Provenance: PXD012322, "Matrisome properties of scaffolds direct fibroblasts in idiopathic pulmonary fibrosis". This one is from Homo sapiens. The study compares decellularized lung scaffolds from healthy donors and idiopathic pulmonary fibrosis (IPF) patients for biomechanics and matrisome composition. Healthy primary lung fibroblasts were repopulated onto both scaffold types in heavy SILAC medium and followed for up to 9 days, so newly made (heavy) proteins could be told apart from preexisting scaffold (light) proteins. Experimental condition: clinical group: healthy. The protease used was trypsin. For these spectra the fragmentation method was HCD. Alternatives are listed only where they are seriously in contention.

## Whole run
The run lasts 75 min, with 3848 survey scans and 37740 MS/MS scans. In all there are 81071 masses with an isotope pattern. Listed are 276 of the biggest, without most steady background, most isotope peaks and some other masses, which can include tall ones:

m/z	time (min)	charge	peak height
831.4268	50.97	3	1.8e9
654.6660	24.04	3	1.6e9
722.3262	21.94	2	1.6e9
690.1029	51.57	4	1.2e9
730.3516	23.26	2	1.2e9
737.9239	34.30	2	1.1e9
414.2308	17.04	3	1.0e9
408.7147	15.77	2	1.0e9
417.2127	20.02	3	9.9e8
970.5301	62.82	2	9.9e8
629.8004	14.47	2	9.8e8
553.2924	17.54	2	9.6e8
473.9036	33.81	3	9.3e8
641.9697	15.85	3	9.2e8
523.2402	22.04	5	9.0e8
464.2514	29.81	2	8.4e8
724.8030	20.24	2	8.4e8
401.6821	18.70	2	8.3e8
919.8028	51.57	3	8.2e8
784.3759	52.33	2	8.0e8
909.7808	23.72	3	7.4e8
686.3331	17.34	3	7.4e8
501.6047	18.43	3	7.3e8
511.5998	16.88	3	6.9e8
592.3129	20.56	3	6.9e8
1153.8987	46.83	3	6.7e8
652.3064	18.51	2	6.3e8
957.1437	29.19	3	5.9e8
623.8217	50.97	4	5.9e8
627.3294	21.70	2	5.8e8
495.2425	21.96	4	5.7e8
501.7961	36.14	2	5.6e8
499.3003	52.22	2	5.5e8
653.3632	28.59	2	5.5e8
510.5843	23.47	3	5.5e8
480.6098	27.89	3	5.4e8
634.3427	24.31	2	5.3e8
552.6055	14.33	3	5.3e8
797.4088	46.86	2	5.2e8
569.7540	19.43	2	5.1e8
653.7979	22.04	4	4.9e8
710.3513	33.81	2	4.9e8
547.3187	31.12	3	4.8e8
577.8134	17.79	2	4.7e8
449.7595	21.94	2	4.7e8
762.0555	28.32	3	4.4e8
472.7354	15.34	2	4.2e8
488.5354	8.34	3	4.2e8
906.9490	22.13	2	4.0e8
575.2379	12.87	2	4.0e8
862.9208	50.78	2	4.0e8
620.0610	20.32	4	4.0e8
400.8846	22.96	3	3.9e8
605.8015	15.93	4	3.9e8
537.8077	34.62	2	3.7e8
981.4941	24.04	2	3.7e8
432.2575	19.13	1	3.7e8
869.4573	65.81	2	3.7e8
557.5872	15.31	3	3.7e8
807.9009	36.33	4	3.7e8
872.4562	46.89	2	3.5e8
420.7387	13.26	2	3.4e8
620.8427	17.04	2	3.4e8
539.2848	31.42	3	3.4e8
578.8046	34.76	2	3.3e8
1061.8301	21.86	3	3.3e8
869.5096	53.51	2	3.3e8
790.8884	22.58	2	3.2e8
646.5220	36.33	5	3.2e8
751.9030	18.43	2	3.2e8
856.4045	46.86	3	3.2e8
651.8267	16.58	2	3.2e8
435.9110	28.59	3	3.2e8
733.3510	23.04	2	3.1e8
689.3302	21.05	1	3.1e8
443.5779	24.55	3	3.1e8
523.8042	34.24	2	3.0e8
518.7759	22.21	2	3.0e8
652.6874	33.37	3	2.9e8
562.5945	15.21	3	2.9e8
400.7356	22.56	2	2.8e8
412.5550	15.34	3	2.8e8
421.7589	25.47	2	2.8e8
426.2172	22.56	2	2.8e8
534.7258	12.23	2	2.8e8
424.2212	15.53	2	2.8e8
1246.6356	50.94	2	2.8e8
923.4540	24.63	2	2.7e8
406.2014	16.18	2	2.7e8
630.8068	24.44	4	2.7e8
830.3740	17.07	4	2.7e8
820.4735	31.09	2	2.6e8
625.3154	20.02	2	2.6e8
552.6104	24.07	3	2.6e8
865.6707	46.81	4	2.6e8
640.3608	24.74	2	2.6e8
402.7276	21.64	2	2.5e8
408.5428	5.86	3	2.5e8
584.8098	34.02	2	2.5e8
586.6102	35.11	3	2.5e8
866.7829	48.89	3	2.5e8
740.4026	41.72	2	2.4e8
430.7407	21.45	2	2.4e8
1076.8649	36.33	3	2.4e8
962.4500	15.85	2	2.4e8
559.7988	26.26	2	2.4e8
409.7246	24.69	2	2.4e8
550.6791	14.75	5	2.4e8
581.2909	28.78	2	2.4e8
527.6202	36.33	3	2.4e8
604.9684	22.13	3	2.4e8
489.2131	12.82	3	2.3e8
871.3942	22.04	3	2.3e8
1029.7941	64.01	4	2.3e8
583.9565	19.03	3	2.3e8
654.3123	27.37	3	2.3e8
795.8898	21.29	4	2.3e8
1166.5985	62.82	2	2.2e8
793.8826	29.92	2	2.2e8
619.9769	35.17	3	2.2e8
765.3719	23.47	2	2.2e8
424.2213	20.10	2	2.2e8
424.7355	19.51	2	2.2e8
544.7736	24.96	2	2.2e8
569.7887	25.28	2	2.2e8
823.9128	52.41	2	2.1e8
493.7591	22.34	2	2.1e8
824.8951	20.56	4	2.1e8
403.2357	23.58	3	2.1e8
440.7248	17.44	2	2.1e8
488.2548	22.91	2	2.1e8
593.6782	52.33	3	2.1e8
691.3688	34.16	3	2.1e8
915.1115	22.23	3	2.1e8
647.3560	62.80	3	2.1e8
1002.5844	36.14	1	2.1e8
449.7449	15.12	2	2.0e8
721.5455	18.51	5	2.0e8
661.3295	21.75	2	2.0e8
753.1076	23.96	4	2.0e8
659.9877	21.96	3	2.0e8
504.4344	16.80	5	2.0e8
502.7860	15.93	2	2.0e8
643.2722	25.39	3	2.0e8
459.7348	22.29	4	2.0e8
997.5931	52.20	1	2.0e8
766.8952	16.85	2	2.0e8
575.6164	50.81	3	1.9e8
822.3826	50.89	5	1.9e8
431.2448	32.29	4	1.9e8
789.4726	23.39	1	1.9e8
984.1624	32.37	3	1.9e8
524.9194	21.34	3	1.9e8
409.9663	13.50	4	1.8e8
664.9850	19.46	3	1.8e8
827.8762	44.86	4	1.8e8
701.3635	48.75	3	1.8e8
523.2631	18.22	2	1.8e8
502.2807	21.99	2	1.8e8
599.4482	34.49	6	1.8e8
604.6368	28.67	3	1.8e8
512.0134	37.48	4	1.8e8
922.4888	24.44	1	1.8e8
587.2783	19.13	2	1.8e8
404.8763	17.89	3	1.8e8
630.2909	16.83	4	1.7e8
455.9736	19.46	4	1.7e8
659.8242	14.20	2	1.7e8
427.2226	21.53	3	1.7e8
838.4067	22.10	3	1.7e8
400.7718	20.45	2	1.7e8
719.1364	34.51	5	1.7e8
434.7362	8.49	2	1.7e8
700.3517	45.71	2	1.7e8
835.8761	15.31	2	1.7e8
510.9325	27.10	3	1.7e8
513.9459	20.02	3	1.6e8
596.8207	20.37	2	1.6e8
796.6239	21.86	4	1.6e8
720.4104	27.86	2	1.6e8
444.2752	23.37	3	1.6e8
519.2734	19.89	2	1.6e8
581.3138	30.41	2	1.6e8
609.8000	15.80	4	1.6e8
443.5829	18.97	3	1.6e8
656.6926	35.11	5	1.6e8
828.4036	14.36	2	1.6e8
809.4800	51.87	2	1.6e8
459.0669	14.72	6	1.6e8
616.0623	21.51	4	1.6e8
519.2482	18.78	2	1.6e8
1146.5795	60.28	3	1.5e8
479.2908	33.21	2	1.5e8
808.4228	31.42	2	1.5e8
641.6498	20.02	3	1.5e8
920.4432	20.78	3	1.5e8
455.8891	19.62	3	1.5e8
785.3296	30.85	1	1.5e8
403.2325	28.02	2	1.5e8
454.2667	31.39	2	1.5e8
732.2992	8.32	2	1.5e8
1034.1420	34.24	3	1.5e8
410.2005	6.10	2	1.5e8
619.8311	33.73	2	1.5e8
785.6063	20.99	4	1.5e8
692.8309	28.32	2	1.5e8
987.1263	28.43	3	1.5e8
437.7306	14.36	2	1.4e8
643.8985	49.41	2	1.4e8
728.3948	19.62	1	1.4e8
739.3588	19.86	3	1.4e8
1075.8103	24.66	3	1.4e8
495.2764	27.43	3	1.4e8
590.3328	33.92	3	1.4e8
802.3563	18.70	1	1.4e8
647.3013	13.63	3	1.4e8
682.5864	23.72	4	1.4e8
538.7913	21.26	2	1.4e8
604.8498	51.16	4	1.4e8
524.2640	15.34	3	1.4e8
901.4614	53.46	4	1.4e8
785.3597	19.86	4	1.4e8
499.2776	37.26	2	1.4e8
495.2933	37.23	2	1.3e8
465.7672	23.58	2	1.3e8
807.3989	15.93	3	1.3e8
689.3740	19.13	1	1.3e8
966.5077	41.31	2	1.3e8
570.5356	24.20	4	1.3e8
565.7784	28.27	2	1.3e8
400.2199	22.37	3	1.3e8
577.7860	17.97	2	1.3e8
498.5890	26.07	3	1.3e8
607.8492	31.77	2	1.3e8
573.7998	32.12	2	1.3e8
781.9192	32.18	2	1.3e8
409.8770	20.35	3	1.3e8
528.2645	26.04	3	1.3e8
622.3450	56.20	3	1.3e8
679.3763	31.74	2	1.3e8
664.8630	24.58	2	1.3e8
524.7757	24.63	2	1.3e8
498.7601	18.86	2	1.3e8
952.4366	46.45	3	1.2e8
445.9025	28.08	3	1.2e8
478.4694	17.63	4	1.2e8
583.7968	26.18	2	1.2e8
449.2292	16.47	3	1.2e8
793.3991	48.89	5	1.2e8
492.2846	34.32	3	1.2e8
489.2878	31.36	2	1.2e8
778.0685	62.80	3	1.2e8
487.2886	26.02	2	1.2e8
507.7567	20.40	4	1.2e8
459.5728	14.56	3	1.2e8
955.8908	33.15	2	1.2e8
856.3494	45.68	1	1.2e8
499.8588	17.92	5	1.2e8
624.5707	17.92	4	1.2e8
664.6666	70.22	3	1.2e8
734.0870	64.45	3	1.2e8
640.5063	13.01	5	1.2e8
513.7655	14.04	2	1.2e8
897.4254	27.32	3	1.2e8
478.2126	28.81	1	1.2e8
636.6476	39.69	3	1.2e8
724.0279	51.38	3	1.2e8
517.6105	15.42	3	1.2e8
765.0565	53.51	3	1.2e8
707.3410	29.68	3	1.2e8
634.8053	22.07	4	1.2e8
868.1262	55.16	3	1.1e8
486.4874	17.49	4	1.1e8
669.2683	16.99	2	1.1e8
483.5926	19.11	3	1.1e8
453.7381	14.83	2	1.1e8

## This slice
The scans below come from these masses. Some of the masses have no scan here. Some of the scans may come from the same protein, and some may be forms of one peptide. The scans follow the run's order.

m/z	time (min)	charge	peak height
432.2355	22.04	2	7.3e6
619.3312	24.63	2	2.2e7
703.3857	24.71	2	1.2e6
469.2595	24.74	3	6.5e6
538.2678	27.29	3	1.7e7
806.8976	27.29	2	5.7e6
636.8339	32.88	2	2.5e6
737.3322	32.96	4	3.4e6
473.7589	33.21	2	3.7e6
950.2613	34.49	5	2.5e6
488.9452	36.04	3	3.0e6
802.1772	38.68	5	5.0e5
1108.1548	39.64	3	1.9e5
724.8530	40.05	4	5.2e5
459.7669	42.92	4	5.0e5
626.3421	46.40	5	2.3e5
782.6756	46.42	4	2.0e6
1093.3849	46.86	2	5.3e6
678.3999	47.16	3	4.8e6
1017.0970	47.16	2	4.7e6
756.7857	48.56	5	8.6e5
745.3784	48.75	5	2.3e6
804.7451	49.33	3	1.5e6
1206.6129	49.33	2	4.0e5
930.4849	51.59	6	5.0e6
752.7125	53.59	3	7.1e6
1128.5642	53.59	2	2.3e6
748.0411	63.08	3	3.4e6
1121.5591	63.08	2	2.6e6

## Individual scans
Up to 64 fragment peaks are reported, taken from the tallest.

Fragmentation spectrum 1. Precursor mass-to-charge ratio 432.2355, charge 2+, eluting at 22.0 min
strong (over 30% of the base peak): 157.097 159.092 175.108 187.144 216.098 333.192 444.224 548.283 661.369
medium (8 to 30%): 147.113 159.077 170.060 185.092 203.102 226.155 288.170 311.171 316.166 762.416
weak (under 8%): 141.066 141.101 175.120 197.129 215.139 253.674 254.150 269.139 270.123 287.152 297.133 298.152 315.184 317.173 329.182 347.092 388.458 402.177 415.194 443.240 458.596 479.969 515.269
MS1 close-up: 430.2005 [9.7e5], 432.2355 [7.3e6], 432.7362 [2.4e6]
Ranked matches:
  TTLSQWK (98%)
Assignments:
mz,ion
147.113,y1+
333.192,y2+
548.283,y4+
661.369,y5+
762.416,y6+
203.102,b2+
315.184,y2-H2O+
316.166,y2-NH3+
443.240,y3-H2O+
444.224,y3-NH3+
185.092,b2-H2O+
175.108,a2+
187.144,int. TL-CO
197.129,int. TL-H2O
215.139,int. TL
216.098,int. SQ
311.171,int. LSQ-H2O
329.182,int. LSQ
402.177,int. SQW
159.092,imm(W)

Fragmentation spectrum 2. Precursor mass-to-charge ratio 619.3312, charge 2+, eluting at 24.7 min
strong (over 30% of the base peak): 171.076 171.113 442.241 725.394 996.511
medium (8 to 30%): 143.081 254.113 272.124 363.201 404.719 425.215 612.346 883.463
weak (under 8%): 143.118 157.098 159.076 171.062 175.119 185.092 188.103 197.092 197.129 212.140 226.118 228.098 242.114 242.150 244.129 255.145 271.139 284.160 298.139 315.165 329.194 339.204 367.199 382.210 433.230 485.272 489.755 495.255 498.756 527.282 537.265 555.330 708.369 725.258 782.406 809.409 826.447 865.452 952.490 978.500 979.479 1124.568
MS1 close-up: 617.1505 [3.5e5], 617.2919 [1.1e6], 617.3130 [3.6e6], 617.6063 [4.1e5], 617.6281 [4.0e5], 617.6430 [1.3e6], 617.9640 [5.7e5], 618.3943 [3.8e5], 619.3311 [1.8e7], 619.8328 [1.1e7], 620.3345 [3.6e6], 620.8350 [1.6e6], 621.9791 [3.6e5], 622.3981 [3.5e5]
Ranked matches:
  LGAP(ox)GTP(ox)GLP(ox)GPR (75%)
Assignments:
mz,ion
175.119,y1+
329.194,y3+
442.241,y4+
555.330,y5+
612.346,y6+
725.394,y7+
363.201,y7++
826.447,y8+
883.463,y9+
996.511,y10+
498.756,y10++
1124.568,y12+
171.113,b2+
242.150,b3+
255.145,y2-NH3+
425.215,y4-NH3+
708.369,y7-NH3+
809.409,y8-NH3+
404.719,y8-H2O++
865.452,y9-H2O+
433.230,y9-H2O++
978.500,y10-H2O+
979.479,y10-NH3+
489.755,y10-H2O++
495.255,b6-H2O+
143.118,a2+
143.081,int. P(ox)G-CO
157.098,int. AP(ox)-CO
159.076,int. GT
171.076,int. P(ox)G
185.092,int. AP(ox)
242.114,int. GAP(ox)
254.113,int. P(ox)GT-H2O
272.124,int. P(ox)GT
284.160,int. P(ox)GL

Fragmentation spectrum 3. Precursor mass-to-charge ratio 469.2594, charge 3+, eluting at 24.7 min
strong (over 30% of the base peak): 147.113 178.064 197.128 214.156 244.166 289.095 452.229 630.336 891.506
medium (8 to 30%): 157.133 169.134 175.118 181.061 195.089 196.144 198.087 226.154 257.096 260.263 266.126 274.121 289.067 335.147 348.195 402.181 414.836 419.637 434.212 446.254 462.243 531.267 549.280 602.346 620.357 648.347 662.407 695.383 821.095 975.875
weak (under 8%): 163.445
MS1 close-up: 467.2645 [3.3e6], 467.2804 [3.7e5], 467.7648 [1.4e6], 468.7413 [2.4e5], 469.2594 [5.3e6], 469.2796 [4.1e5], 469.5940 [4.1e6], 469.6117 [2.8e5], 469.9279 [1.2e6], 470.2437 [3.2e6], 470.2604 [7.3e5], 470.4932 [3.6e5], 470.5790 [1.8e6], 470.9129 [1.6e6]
Ranked matches:
  LC(cam)QIPVHGASVPK (99%)
Assignments:
mz,ion
147.113,y1+
244.166,y2+
695.383,y7+
348.195,y7++
891.506,y9+
446.254,y9++
274.121,b2+
402.181,b3+
630.336,b12++
226.154,y2-H2O+
266.126,int. HGA
462.243,int. PVHGA
549.280,int. PVHGAS

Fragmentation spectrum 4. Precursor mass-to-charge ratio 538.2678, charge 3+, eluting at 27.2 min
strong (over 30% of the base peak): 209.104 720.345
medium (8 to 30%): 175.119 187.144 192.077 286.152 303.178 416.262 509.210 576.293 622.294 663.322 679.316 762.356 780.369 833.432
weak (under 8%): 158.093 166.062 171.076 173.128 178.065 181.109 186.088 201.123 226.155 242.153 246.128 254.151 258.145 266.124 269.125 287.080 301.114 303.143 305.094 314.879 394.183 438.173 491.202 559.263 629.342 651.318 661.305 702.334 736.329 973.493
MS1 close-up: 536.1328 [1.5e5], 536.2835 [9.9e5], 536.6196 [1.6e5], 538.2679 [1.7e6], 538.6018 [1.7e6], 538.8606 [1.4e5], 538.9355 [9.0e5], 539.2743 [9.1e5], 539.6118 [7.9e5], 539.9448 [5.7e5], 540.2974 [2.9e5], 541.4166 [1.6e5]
Ranked matches:
  AHGQDLGTLGSC(cam)LQR (99%)
Assignments:
mz,ion
175.119,y1+
303.178,y2+
416.262,y3+
576.293,y4+
663.322,y5+
720.345,y6+
833.432,y7+
209.104,b2+
266.124,b3+
394.183,b4+
509.210,b5+
622.294,b6+
679.316,b7+
780.369,b8+
158.093,y1-NH3+
286.152,y2-NH3+
559.263,y4-NH3+
702.334,y6-H2O+
973.493,y9-H2O+
491.202,b5-H2O+
661.305,b7-H2O+
762.356,b8-H2O+
181.109,a2+
651.318,a7+
186.088,int. GQ
258.145,int. LGS
287.080,int. GSC(cam)-H2O
301.114,int. GQD
305.094,int. GSC(cam)
438.173,int. HGQD

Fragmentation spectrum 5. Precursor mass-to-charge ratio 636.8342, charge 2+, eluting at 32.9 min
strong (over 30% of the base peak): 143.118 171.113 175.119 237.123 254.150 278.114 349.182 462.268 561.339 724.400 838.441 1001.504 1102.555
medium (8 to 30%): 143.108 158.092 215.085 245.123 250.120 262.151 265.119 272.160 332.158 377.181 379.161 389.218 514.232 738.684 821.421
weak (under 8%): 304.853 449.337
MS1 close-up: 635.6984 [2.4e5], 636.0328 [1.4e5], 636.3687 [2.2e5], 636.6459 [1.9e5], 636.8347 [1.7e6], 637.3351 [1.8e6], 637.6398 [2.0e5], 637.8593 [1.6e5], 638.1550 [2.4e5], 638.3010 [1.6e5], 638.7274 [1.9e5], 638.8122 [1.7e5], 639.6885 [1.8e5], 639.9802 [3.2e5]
Ranked matches:
  GITYNYVISSR (99%)
Assignments:
mz,ion
175.119,y1+
262.151,y2+
349.182,y3+
462.268,y4+
561.339,y5+
724.400,y6+
838.441,y7+
1001.504,y8+
1102.555,y9+
171.113,b2+
272.160,b3+
158.092,y1-NH3+
245.123,y2-NH3+
332.158,y3-NH3+
821.421,y7-NH3+
254.150,b3-H2O+
143.118,a2+
237.123,int. TY-CO
250.120,int. YN-CO
265.119,int. TY
278.114,int. YN
377.181,int. NYV
379.161,int. TYN

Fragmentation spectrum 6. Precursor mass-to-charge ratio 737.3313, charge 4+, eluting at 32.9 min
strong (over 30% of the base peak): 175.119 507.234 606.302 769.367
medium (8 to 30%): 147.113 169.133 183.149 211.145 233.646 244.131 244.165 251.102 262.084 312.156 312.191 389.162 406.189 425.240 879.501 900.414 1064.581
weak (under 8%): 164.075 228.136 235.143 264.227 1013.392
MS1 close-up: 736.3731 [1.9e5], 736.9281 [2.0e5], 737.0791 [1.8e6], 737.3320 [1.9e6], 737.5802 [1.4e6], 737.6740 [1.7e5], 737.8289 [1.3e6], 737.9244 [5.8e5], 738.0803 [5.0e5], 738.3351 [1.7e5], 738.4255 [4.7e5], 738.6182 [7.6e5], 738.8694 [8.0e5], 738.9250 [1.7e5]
Ranked matches:
  LPVDKTTSC(cam)C(cam)FGGKN(deam)YSEMYVTC(cam)AR picked at isotope +1 (80%)
  LPVDKTTSC(cam)C(cam)FGGKNYSEMYVTC(cam)AR picked at isotope +2 (10%)
Assignments for the leading candidate:
mz,ion
175.119,y1+
406.189,y3+
507.234,y4+
606.302,y5+
769.367,y6+
900.414,y7+
211.145,b2+
425.240,b4+
389.162,y3-NH3+
183.149,a2+
244.131,int. DK
251.102,int. YS
262.084,int. TC(cam)
312.156,int. PVD

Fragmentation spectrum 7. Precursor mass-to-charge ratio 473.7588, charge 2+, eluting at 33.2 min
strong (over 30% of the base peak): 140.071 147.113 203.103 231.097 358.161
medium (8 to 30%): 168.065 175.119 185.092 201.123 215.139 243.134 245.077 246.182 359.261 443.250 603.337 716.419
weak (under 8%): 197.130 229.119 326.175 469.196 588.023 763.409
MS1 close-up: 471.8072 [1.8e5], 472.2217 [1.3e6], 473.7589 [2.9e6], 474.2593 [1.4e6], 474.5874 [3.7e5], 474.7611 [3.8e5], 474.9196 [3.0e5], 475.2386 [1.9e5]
Ranked matches:
  TELEDLVK (99%)
Assignments:
mz,ion
147.113,y1+
246.182,y2+
603.337,y5+
716.419,y6+
231.097,b2+
326.175,b3-H2O+
203.103,a2+
201.123,int. DL-CO
215.139,int. EL-CO
229.119,int. DL
243.134,int. EL
245.077,int. ED
358.161,int. LED

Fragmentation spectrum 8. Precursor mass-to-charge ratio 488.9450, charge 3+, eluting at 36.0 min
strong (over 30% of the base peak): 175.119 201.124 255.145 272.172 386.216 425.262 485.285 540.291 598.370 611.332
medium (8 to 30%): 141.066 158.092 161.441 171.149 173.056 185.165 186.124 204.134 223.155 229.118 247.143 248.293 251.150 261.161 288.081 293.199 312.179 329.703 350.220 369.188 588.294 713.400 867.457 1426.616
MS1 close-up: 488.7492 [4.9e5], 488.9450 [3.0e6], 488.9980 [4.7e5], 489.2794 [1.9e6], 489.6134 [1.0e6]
Ranked matches:
  KVLFYTDLVNPR (99%)
Assignments:
mz,ion
175.119,y1+
272.172,y2+
386.216,y3+
485.285,y4+
598.370,y5+
713.400,y6+
867.457,b7+
158.092,y1-NH3+
255.145,y2-NH3+
369.188,y3-NH3+
201.124,int. DL-CO
229.118,int. DL
261.161,int. LF

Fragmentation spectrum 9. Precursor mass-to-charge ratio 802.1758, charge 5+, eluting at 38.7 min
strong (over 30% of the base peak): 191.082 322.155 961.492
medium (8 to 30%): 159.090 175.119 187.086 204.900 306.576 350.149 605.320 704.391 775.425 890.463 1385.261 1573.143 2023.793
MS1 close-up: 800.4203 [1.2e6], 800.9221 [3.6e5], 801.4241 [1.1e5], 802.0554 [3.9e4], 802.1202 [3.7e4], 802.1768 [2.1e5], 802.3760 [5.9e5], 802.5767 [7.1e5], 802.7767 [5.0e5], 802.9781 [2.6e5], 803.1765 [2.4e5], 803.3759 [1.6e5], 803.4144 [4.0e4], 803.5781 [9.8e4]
Ranked matches:
  YWC(cam)NDGKTPGAVNAC(cam)HLSC(cam)SALLQDNIADAVAC(cam)AKR (60%)
Assignments:
mz,ion
175.119,y1+
605.320,y5+
704.391,y6+
775.425,y7+
890.463,y8+
961.492,y9+
350.149,b2+
322.155,a2+
159.090,imm(W)

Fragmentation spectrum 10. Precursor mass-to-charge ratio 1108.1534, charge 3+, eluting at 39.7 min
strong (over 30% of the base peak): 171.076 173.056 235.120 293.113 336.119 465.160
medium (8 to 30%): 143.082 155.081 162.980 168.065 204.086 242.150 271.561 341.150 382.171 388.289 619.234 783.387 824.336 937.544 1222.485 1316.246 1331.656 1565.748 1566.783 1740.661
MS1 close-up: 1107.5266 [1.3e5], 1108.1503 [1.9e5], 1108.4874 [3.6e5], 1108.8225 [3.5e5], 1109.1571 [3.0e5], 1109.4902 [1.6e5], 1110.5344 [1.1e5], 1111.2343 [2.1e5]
Ranked matches:
  (carb)-EYEATLEEC(cam)C(cam)AKDDPHAC(cam)YSTVFDKLK (40%)
Assignments:
mz,ion
388.289,y3+
937.544,y8+
1331.656,y11+
1565.748,y13+
783.387,y13++
173.056,b1+
336.119,b2+
465.160,b3+
619.234,b5-H2O+
1740.661,b14-NH3+
235.120,int. PH
293.113,int. YE

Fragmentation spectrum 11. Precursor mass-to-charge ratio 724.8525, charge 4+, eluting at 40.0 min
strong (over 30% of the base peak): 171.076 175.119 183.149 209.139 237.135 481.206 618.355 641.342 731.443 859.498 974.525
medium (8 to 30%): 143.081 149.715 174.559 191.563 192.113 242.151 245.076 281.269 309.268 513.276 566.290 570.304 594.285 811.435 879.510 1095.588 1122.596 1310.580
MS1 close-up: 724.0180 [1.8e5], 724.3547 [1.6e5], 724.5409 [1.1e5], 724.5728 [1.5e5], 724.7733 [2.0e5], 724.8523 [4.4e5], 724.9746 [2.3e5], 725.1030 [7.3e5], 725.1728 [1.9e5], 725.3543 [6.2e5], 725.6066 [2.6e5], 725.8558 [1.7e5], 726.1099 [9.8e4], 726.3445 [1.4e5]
Ranked matches:
  HVDEIKELYSESDETFDQISKVER (90%)
Assignments:
mz,ion
175.119,y1+
618.355,y5+
731.443,y6+
859.498,y7+
974.525,y8+
237.135,b2+
481.206,b4+
594.285,b5+
209.139,a2+
566.290,a5+
242.151,int. QI
245.076,int. DE

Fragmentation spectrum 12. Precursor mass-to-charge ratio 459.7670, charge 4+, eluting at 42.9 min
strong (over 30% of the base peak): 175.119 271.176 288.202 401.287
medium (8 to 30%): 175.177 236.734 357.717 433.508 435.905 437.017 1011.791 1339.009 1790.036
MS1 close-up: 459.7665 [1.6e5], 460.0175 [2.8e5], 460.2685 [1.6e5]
Ranked matches:
  TLFTLEELRAQMLIR picked at isotope +2 (60%)
Assignments:
mz,ion
175.119,y1+
288.202,y2+
401.287,y3+
271.176,y2-NH3+

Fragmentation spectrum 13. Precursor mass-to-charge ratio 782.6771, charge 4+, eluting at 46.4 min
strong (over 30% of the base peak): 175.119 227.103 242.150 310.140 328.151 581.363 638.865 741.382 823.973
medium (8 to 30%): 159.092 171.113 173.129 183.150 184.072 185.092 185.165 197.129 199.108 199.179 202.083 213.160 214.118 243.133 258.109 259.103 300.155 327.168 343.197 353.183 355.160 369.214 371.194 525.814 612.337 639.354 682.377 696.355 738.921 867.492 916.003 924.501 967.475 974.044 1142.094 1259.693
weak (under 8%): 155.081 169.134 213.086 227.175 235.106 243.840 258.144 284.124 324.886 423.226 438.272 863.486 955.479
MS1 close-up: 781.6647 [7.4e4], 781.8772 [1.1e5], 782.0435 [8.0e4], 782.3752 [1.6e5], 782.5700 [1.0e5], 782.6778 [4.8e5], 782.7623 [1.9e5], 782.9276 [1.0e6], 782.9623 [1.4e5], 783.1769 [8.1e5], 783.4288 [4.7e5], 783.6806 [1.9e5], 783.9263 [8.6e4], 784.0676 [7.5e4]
Ranked matches:
  AGLELGAEPETIVNSGLISPEGLAIDHIRR (99%)
Assignments:
mz,ion
175.119,y1+
581.363,y4+
525.814,y9++
638.865,y11++
682.377,y12++
738.921,y13++
823.973,y15++
867.492,y16++
974.044,y18++
242.150,b3+
371.194,b4+
612.337,b7+
741.382,b8+
967.475,b10+
863.486,y7-NH3+
1259.693,y11-NH3+
916.003,y17-NH3++
353.183,b4-H2O+
343.197,a4+
171.113,int. GL
184.072,int. NS-H2O
185.092,int. SP
185.165,int. IV-CO
199.108,int. EP-CO
199.179,int. LI-CO
202.083,int. NS
213.160,int. IV
214.118,int. VN
227.103,int. EP
227.175,int. LI
243.133,int. LE
258.109,int. GAE
258.144,int. SGL
259.103,int. NSG
284.124,int. PEG
300.155,int. GLE
310.140,int. PET-H2O
328.151,int. PET
355.160,int. GAEP

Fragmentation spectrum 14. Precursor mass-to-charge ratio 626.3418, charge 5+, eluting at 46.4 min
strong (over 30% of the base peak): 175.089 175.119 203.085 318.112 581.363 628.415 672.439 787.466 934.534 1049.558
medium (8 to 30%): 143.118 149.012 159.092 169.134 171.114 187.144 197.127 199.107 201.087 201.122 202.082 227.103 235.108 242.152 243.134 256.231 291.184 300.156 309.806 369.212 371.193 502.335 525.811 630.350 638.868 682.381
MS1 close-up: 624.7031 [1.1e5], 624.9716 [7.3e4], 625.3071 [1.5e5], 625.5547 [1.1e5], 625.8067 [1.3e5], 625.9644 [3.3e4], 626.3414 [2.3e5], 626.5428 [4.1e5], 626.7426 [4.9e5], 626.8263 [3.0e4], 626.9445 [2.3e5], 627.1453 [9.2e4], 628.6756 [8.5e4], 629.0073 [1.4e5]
The same neutral mass as scan 13, in a different charge state and at about the same time. The peaks in common include scan 13's b3+, b4+, y1+, y4+, y9++, y11++ and y12++.
Ranked matches:
  AGLELGAEPETIVNSGLISPEGLAIDHIRR (60%)
Assignments:
mz,ion
175.119,y1+
581.363,y4+
291.184,y4++
525.811,y9++
638.868,y11++
682.381,y12++
242.152,b3+
371.193,b4+
630.350,y11-NH3++
300.156,int. GLE

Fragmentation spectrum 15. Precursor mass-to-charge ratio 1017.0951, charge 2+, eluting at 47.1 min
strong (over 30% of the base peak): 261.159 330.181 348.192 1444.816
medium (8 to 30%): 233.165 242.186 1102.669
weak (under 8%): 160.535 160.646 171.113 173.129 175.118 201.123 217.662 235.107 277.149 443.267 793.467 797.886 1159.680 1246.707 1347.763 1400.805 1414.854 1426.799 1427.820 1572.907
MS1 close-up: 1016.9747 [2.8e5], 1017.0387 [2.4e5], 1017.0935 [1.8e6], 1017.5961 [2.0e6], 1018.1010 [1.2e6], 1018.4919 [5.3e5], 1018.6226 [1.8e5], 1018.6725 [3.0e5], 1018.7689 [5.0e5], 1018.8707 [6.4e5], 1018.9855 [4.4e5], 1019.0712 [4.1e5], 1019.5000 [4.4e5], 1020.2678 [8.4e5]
Ranked matches:
  LFSLKPTSGPVLTVTLFGR (99%)
Assignments:
mz,ion
175.118,y1+
1102.669,y10+
1159.680,y11+
1246.707,y12+
1347.763,y13+
1444.816,y14+
1572.907,y15+
261.159,b2+
348.192,b3+
1426.799,y14-H2O+
330.181,b3-H2O+
443.267,b4-H2O+
233.165,a2+
173.129,int. SL-CO
201.123,int. SL
235.107,int. FS
242.186,int. LK

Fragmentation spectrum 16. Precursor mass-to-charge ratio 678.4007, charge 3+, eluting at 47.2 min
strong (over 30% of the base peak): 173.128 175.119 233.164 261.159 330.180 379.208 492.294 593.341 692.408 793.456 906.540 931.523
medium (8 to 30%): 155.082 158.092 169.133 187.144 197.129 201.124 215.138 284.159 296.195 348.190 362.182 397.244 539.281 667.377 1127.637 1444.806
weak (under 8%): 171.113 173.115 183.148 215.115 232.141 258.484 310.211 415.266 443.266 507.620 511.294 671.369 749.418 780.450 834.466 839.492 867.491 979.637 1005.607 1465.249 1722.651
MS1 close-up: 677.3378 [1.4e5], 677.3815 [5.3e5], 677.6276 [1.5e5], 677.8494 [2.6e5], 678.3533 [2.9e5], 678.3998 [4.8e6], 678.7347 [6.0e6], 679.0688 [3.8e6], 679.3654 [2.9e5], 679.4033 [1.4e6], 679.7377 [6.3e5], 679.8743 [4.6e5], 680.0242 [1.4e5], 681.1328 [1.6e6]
The same neutral mass as scan 15, in a different charge state and at about the same time. The peaks in common include that scan's b2+, b3+, y1+ and y14+.
Ranked matches:
  LFSLKPTSGPVLTVTLFGR (99%)
Assignments:
mz,ion
175.119,y1+
232.141,y2+
379.208,y3+
492.294,y4+
593.341,y5+
692.408,y6+
793.456,y7+
906.540,y8+
1005.607,y9+
1444.806,y14+
261.159,b2+
348.190,b3+
931.523,b9+
1127.637,b11+
158.092,y1-NH3+
215.115,y2-NH3+
362.182,y3-NH3+
330.180,b3-H2O+
443.266,b4-H2O+
233.164,a2+
155.082,int. GP
169.133,int. PV-CO
173.128,int. SL-CO
187.144,int. LT-CO
197.129,int. PV
201.124,int. SL
215.138,int. LT
310.211,int. PVL
539.281,int. PTSGPV

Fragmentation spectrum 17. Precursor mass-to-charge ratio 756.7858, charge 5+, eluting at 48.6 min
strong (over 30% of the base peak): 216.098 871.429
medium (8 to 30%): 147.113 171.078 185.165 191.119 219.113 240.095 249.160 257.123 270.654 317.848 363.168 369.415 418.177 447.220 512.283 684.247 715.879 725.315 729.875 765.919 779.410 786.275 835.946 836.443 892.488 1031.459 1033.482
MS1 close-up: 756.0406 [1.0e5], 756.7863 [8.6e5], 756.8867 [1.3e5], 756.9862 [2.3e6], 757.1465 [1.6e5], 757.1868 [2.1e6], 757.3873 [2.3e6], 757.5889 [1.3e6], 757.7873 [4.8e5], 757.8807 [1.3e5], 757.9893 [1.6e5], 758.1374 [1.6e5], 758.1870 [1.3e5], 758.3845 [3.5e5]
Ranked matches:
  (cam)-FKDLGEEHFKGLVLIAFSQYLQQC(cam)PFDEHVK (25%)
Assignments:
mz,ion
147.113,y1+
512.283,y4+
871.429,y7+
1031.459,y8+
729.875,b12++
779.410,b13++
835.946,b14++
892.488,b15++
216.098,b3-NH3++
191.119,int. AF-CO
219.113,int. AF
257.123,int. QQ
363.168,int. FSQ
836.443,b14++ isotope

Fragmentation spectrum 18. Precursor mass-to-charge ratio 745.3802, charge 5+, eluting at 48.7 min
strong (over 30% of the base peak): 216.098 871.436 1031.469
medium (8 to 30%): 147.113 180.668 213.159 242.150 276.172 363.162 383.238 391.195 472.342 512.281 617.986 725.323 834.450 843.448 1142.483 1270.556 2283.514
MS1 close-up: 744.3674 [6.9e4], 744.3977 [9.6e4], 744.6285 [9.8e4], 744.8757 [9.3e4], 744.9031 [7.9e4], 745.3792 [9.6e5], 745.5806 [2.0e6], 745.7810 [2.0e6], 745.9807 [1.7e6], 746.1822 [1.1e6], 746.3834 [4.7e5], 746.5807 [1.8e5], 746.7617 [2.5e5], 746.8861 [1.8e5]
Ranked matches:
  FKDLGEEHFKGLVLIAFSQYLQQC(cam)PFDEHVK (60%)
Assignments:
mz,ion
147.113,y1+
383.238,y3+
512.281,y4+
871.436,y7+
1031.469,y8+
276.172,b2+
391.195,b3+
1142.483,y9-NH3+
1270.556,y10-NH3+
213.159,int. LV
216.098,int. SQ
242.150,int. LQ
725.323,int. PFDEHV

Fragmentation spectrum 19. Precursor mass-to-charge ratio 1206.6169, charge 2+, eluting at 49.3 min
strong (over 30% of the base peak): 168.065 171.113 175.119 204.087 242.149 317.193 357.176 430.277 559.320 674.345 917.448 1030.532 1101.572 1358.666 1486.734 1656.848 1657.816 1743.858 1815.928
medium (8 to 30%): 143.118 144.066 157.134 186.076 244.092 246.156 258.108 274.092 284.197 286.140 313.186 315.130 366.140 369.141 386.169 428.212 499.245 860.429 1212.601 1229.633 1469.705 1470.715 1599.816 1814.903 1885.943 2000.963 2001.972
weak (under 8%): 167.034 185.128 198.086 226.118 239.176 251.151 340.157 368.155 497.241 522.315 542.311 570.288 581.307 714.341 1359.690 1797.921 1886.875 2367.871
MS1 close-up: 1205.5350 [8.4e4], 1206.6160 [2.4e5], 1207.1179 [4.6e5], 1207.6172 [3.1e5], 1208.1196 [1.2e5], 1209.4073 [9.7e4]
Ranked matches:
  VALQDAASGLQEQALGWDELAAR (99%)
Assignments:
mz,ion
175.119,y1+
246.156,y2+
317.193,y3+
430.277,y4+
559.320,y5+
674.345,y6+
860.429,y7+
917.448,y8+
1030.532,y9+
1101.572,y10+
1229.633,y11+
1358.666,y12+
1486.734,y13+
1599.816,y14+
1656.848,y15+
1743.858,y16+
1814.903,y17+
1885.943,y18+
2000.963,y19+
171.113,b2+
284.197,b3+
1212.601,y11-NH3+
1469.705,y13-NH3+
143.118,a2+
157.134,int. AL-CO
185.128,int. AL
242.149,int. LQ
244.092,int. QD
258.108,int. QE
313.186,int. ALQ
315.130,int. QDA
357.176,int. LQD
368.155,int. QEQ-H2O
386.169,int. QEQ
428.212,int. ALQD
1470.715,y13-NH3+ isotope

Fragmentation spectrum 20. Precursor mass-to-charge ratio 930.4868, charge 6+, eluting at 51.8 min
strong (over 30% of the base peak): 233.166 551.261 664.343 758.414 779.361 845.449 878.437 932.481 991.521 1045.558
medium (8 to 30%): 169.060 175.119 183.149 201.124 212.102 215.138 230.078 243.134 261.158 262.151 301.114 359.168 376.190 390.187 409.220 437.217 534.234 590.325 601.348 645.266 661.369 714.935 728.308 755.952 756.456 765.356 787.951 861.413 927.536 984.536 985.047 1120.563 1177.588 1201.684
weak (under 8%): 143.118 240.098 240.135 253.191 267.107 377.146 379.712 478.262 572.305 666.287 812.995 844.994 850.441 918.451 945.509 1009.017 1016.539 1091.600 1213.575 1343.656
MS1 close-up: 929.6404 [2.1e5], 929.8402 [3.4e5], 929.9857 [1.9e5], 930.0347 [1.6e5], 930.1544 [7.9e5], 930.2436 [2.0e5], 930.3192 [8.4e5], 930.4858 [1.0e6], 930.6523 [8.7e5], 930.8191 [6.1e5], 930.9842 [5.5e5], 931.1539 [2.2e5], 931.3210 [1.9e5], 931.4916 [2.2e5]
Ranked matches: not identified

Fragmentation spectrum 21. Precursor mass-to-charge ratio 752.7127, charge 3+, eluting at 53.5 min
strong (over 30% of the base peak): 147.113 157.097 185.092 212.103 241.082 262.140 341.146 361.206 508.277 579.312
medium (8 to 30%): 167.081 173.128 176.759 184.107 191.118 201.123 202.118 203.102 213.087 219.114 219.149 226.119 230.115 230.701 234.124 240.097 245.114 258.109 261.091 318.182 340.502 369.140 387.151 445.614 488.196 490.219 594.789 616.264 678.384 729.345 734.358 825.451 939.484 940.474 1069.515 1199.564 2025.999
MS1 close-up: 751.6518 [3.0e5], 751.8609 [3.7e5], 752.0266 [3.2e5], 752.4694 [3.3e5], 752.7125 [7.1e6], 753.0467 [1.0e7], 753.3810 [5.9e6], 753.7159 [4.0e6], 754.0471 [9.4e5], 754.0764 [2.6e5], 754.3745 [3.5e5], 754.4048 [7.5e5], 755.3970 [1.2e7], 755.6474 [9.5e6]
Ranked matches:
  (cam)-ATEEQLKTVMENFVAFVDK (75%)
Assignments:
mz,ion
147.113,y1+
262.140,y2+
361.206,y3+
508.277,y4+
579.312,y5+
678.384,y6+
825.451,y7+
939.484,y8+
1199.564,y10+
230.115,b2+
488.196,b4+
616.264,b5+
729.345,b6+
594.789,b10++
245.114,y2-NH3+
212.103,b2-H2O+
341.146,b3-H2O+
940.474,b8-H2O+
202.118,a2+
173.128,int. TV-CO
191.118,int. AF-CO
201.123,int. TV
219.114,int. AF
240.097,int. EQ-H2O
258.109,int. EQ
261.091,int. ME
318.182,int. FVA
369.140,int. EEQ-H2O
387.151,int. EEQ

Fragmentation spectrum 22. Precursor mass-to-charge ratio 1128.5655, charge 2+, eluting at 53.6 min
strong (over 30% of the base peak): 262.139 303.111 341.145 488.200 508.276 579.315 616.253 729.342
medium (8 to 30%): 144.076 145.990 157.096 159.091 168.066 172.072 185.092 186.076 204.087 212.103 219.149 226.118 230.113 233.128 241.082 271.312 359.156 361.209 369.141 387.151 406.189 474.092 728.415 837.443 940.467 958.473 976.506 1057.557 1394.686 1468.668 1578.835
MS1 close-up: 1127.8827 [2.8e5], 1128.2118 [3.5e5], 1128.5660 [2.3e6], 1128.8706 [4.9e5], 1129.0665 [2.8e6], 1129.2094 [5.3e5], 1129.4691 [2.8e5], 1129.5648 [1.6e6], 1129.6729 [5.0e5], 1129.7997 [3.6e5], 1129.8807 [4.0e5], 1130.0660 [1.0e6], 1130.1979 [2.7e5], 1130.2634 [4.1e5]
Ranked matches:
  (cam)-ATEEQLKTVMENFVAFVDK (75%)
Assignments:
mz,ion
262.139,y2+
361.209,y3+
508.276,y4+
579.315,y5+
230.113,b2+
359.156,b3+
488.200,b4+
616.253,b5+
729.342,b6+
1057.557,b9+
212.103,b2-H2O+
341.145,b3-H2O+
940.467,b8-H2O+
369.141,int. EEQ-H2O
387.151,int. EEQ

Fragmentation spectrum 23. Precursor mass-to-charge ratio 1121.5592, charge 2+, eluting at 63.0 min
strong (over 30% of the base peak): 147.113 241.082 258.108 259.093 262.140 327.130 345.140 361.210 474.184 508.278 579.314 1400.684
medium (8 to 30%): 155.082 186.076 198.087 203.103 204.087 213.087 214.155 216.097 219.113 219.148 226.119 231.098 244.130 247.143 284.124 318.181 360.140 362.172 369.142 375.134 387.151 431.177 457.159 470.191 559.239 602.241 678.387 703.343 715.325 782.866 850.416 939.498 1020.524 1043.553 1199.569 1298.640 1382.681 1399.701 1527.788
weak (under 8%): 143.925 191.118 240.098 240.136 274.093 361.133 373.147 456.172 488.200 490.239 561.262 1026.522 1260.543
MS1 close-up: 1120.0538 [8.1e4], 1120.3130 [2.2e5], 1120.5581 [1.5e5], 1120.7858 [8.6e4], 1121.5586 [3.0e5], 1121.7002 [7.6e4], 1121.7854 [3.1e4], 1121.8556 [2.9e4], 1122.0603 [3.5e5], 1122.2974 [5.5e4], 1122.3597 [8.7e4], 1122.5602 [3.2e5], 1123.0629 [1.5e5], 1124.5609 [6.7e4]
Ranked matches:
  (carb)-ATEEQLKTVMENFVAFVDK (90%)
Assignments:
mz,ion
147.113,y1+
262.140,y2+
361.210,y3+
508.278,y4+
579.314,y5+
678.387,y6+
939.498,y8+
1199.569,y10+
1298.640,y11+
1399.701,y12+
1527.788,y13+
216.097,b2+
345.140,b3+
474.184,b4+
602.241,b5+
715.325,b6+
1043.553,b9+
782.866,b13++
244.130,y2-H2O+
1382.681,y12-NH3+
198.087,b2-H2O+
327.130,b3-H2O+
456.172,b4-H2O+
1026.522,b9-NH3+
191.118,int. AF-CO
203.103,int. TE-CO
213.087,int. TE-H2O
219.113,int. AF
219.148,int. FV-CO
231.098,int. TE
240.098,int. EQ-H2O
241.082,int. EE-H2O
247.143,int. FV
258.108,int. EQ
259.093,int. EE
318.181,int. FVA
360.140,int. TEE
362.172,int. FVD
369.142,int. EEQ-H2O
375.134,int. MEN
387.151,int. EEQ
488.200,int. TEEQ

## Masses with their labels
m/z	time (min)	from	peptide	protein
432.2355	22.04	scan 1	TTLSQWK	CHRDL1
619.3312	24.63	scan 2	LGAP(ox)GTP(ox)GLP(ox)GPR (uncertain)	COL4A3, if the peptide is right
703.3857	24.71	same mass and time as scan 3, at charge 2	LC(cam)QIPVHGASVPK	LTBP1
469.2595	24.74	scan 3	LC(cam)QIPVHGASVPK	LTBP1
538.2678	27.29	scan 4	AHGQDLGTLGSC(cam)LQR	COL4A3
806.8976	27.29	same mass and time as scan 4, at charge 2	AHGQDLGTLGSC(cam)LQR	COL4A3
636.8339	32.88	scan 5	GITYNYVISSR	DNASE1L3
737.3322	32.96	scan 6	LPVDKTTSC(cam)C(cam)FGGKN(deam)YSEMYVTC(cam)AR picked at isotope +1 (uncertain)	RGN
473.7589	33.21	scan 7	TELEDLVK	CHRDL1
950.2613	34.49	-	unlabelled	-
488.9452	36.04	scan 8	KVLFYTDLVNPR	NID2
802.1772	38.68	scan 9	YWC(cam)NDGKTPGAVNAC(cam)HLSC(cam)SALLQDNIADAVAC(cam)AKR (uncertain)	LYZ, if the peptide is right
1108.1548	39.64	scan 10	(carb)-EYEATLEEC(cam)C(cam)AKDDPHAC(cam)YSTVFDKLK (only a guess)	ALB of Bos taurus, a contaminant, if the peptide is right
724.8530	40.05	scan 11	HVDEIKELYSESDETFDQISKVER	MMRN2
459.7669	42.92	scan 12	TLFTLEELRAQMLIR picked at isotope +2 (uncertain)	MYO1D, if the peptide is right
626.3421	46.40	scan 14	AGLELGAEPETIVNSGLISPEGLAIDHIRR (uncertain)	NID2, if the peptide is right
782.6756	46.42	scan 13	AGLELGAEPETIVNSGLISPEGLAIDHIRR	NID2
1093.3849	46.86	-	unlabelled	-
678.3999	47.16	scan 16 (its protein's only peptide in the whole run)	LFSLKPTSGPVLTVTLFGR	VNN1 (rests on one peptide)
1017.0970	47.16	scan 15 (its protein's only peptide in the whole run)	LFSLKPTSGPVLTVTLFGR	VNN1 (rests on one peptide)
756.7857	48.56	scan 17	(cam)-FKDLGEEHFKGLVLIAFSQYLQQC(cam)PFDEHVK (only a guess)	ALB of Bos taurus, a contaminant, if the peptide is right
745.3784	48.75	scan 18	FKDLGEEHFKGLVLIAFSQYLQQC(cam)PFDEHVK (uncertain)	ALB of Bos taurus, a contaminant, if the peptide is right
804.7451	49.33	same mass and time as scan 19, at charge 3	VALQDAASGLQEQALGWDELAAR	MMRN2
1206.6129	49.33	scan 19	VALQDAASGLQEQALGWDELAAR	MMRN2
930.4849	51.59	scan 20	unlabelled	-
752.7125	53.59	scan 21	(cam)-ATEEQLKTVMENFVAFVDK (uncertain)	ALB of Bos taurus, a contaminant, if the peptide is right
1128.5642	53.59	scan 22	(cam)-ATEEQLKTVMENFVAFVDK (uncertain)	ALB of Bos taurus, a contaminant, if the peptide is right
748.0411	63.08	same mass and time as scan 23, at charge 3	(carb)-ATEEQLKTVMENFVAFVDK	ALB of Bos taurus, a contaminant
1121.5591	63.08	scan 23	(carb)-ATEEQLKTVMENFVAFVDK	ALB of Bos taurus, a contaminant

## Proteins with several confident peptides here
- Scans 1 and 7: 2 peptides of Chordin-like protein 1 (CHRDL1, Q9BU40). These scans cover residues 411-417 and 437-444 of its 456 residues.
- Scans 8 and 13: 2 peptides of Nidogen-2 (NID2, Q14112). These scans cover residues 1169-1198 and 1221-1232 of its 1375 residues. Scan 14 may belong here too.
- Scans 11 and 19: 2 peptides of Multimerin-2 (MMRN2, Q9H8L6). These scans cover residues 408-431 and 639-661 of its 949 residues.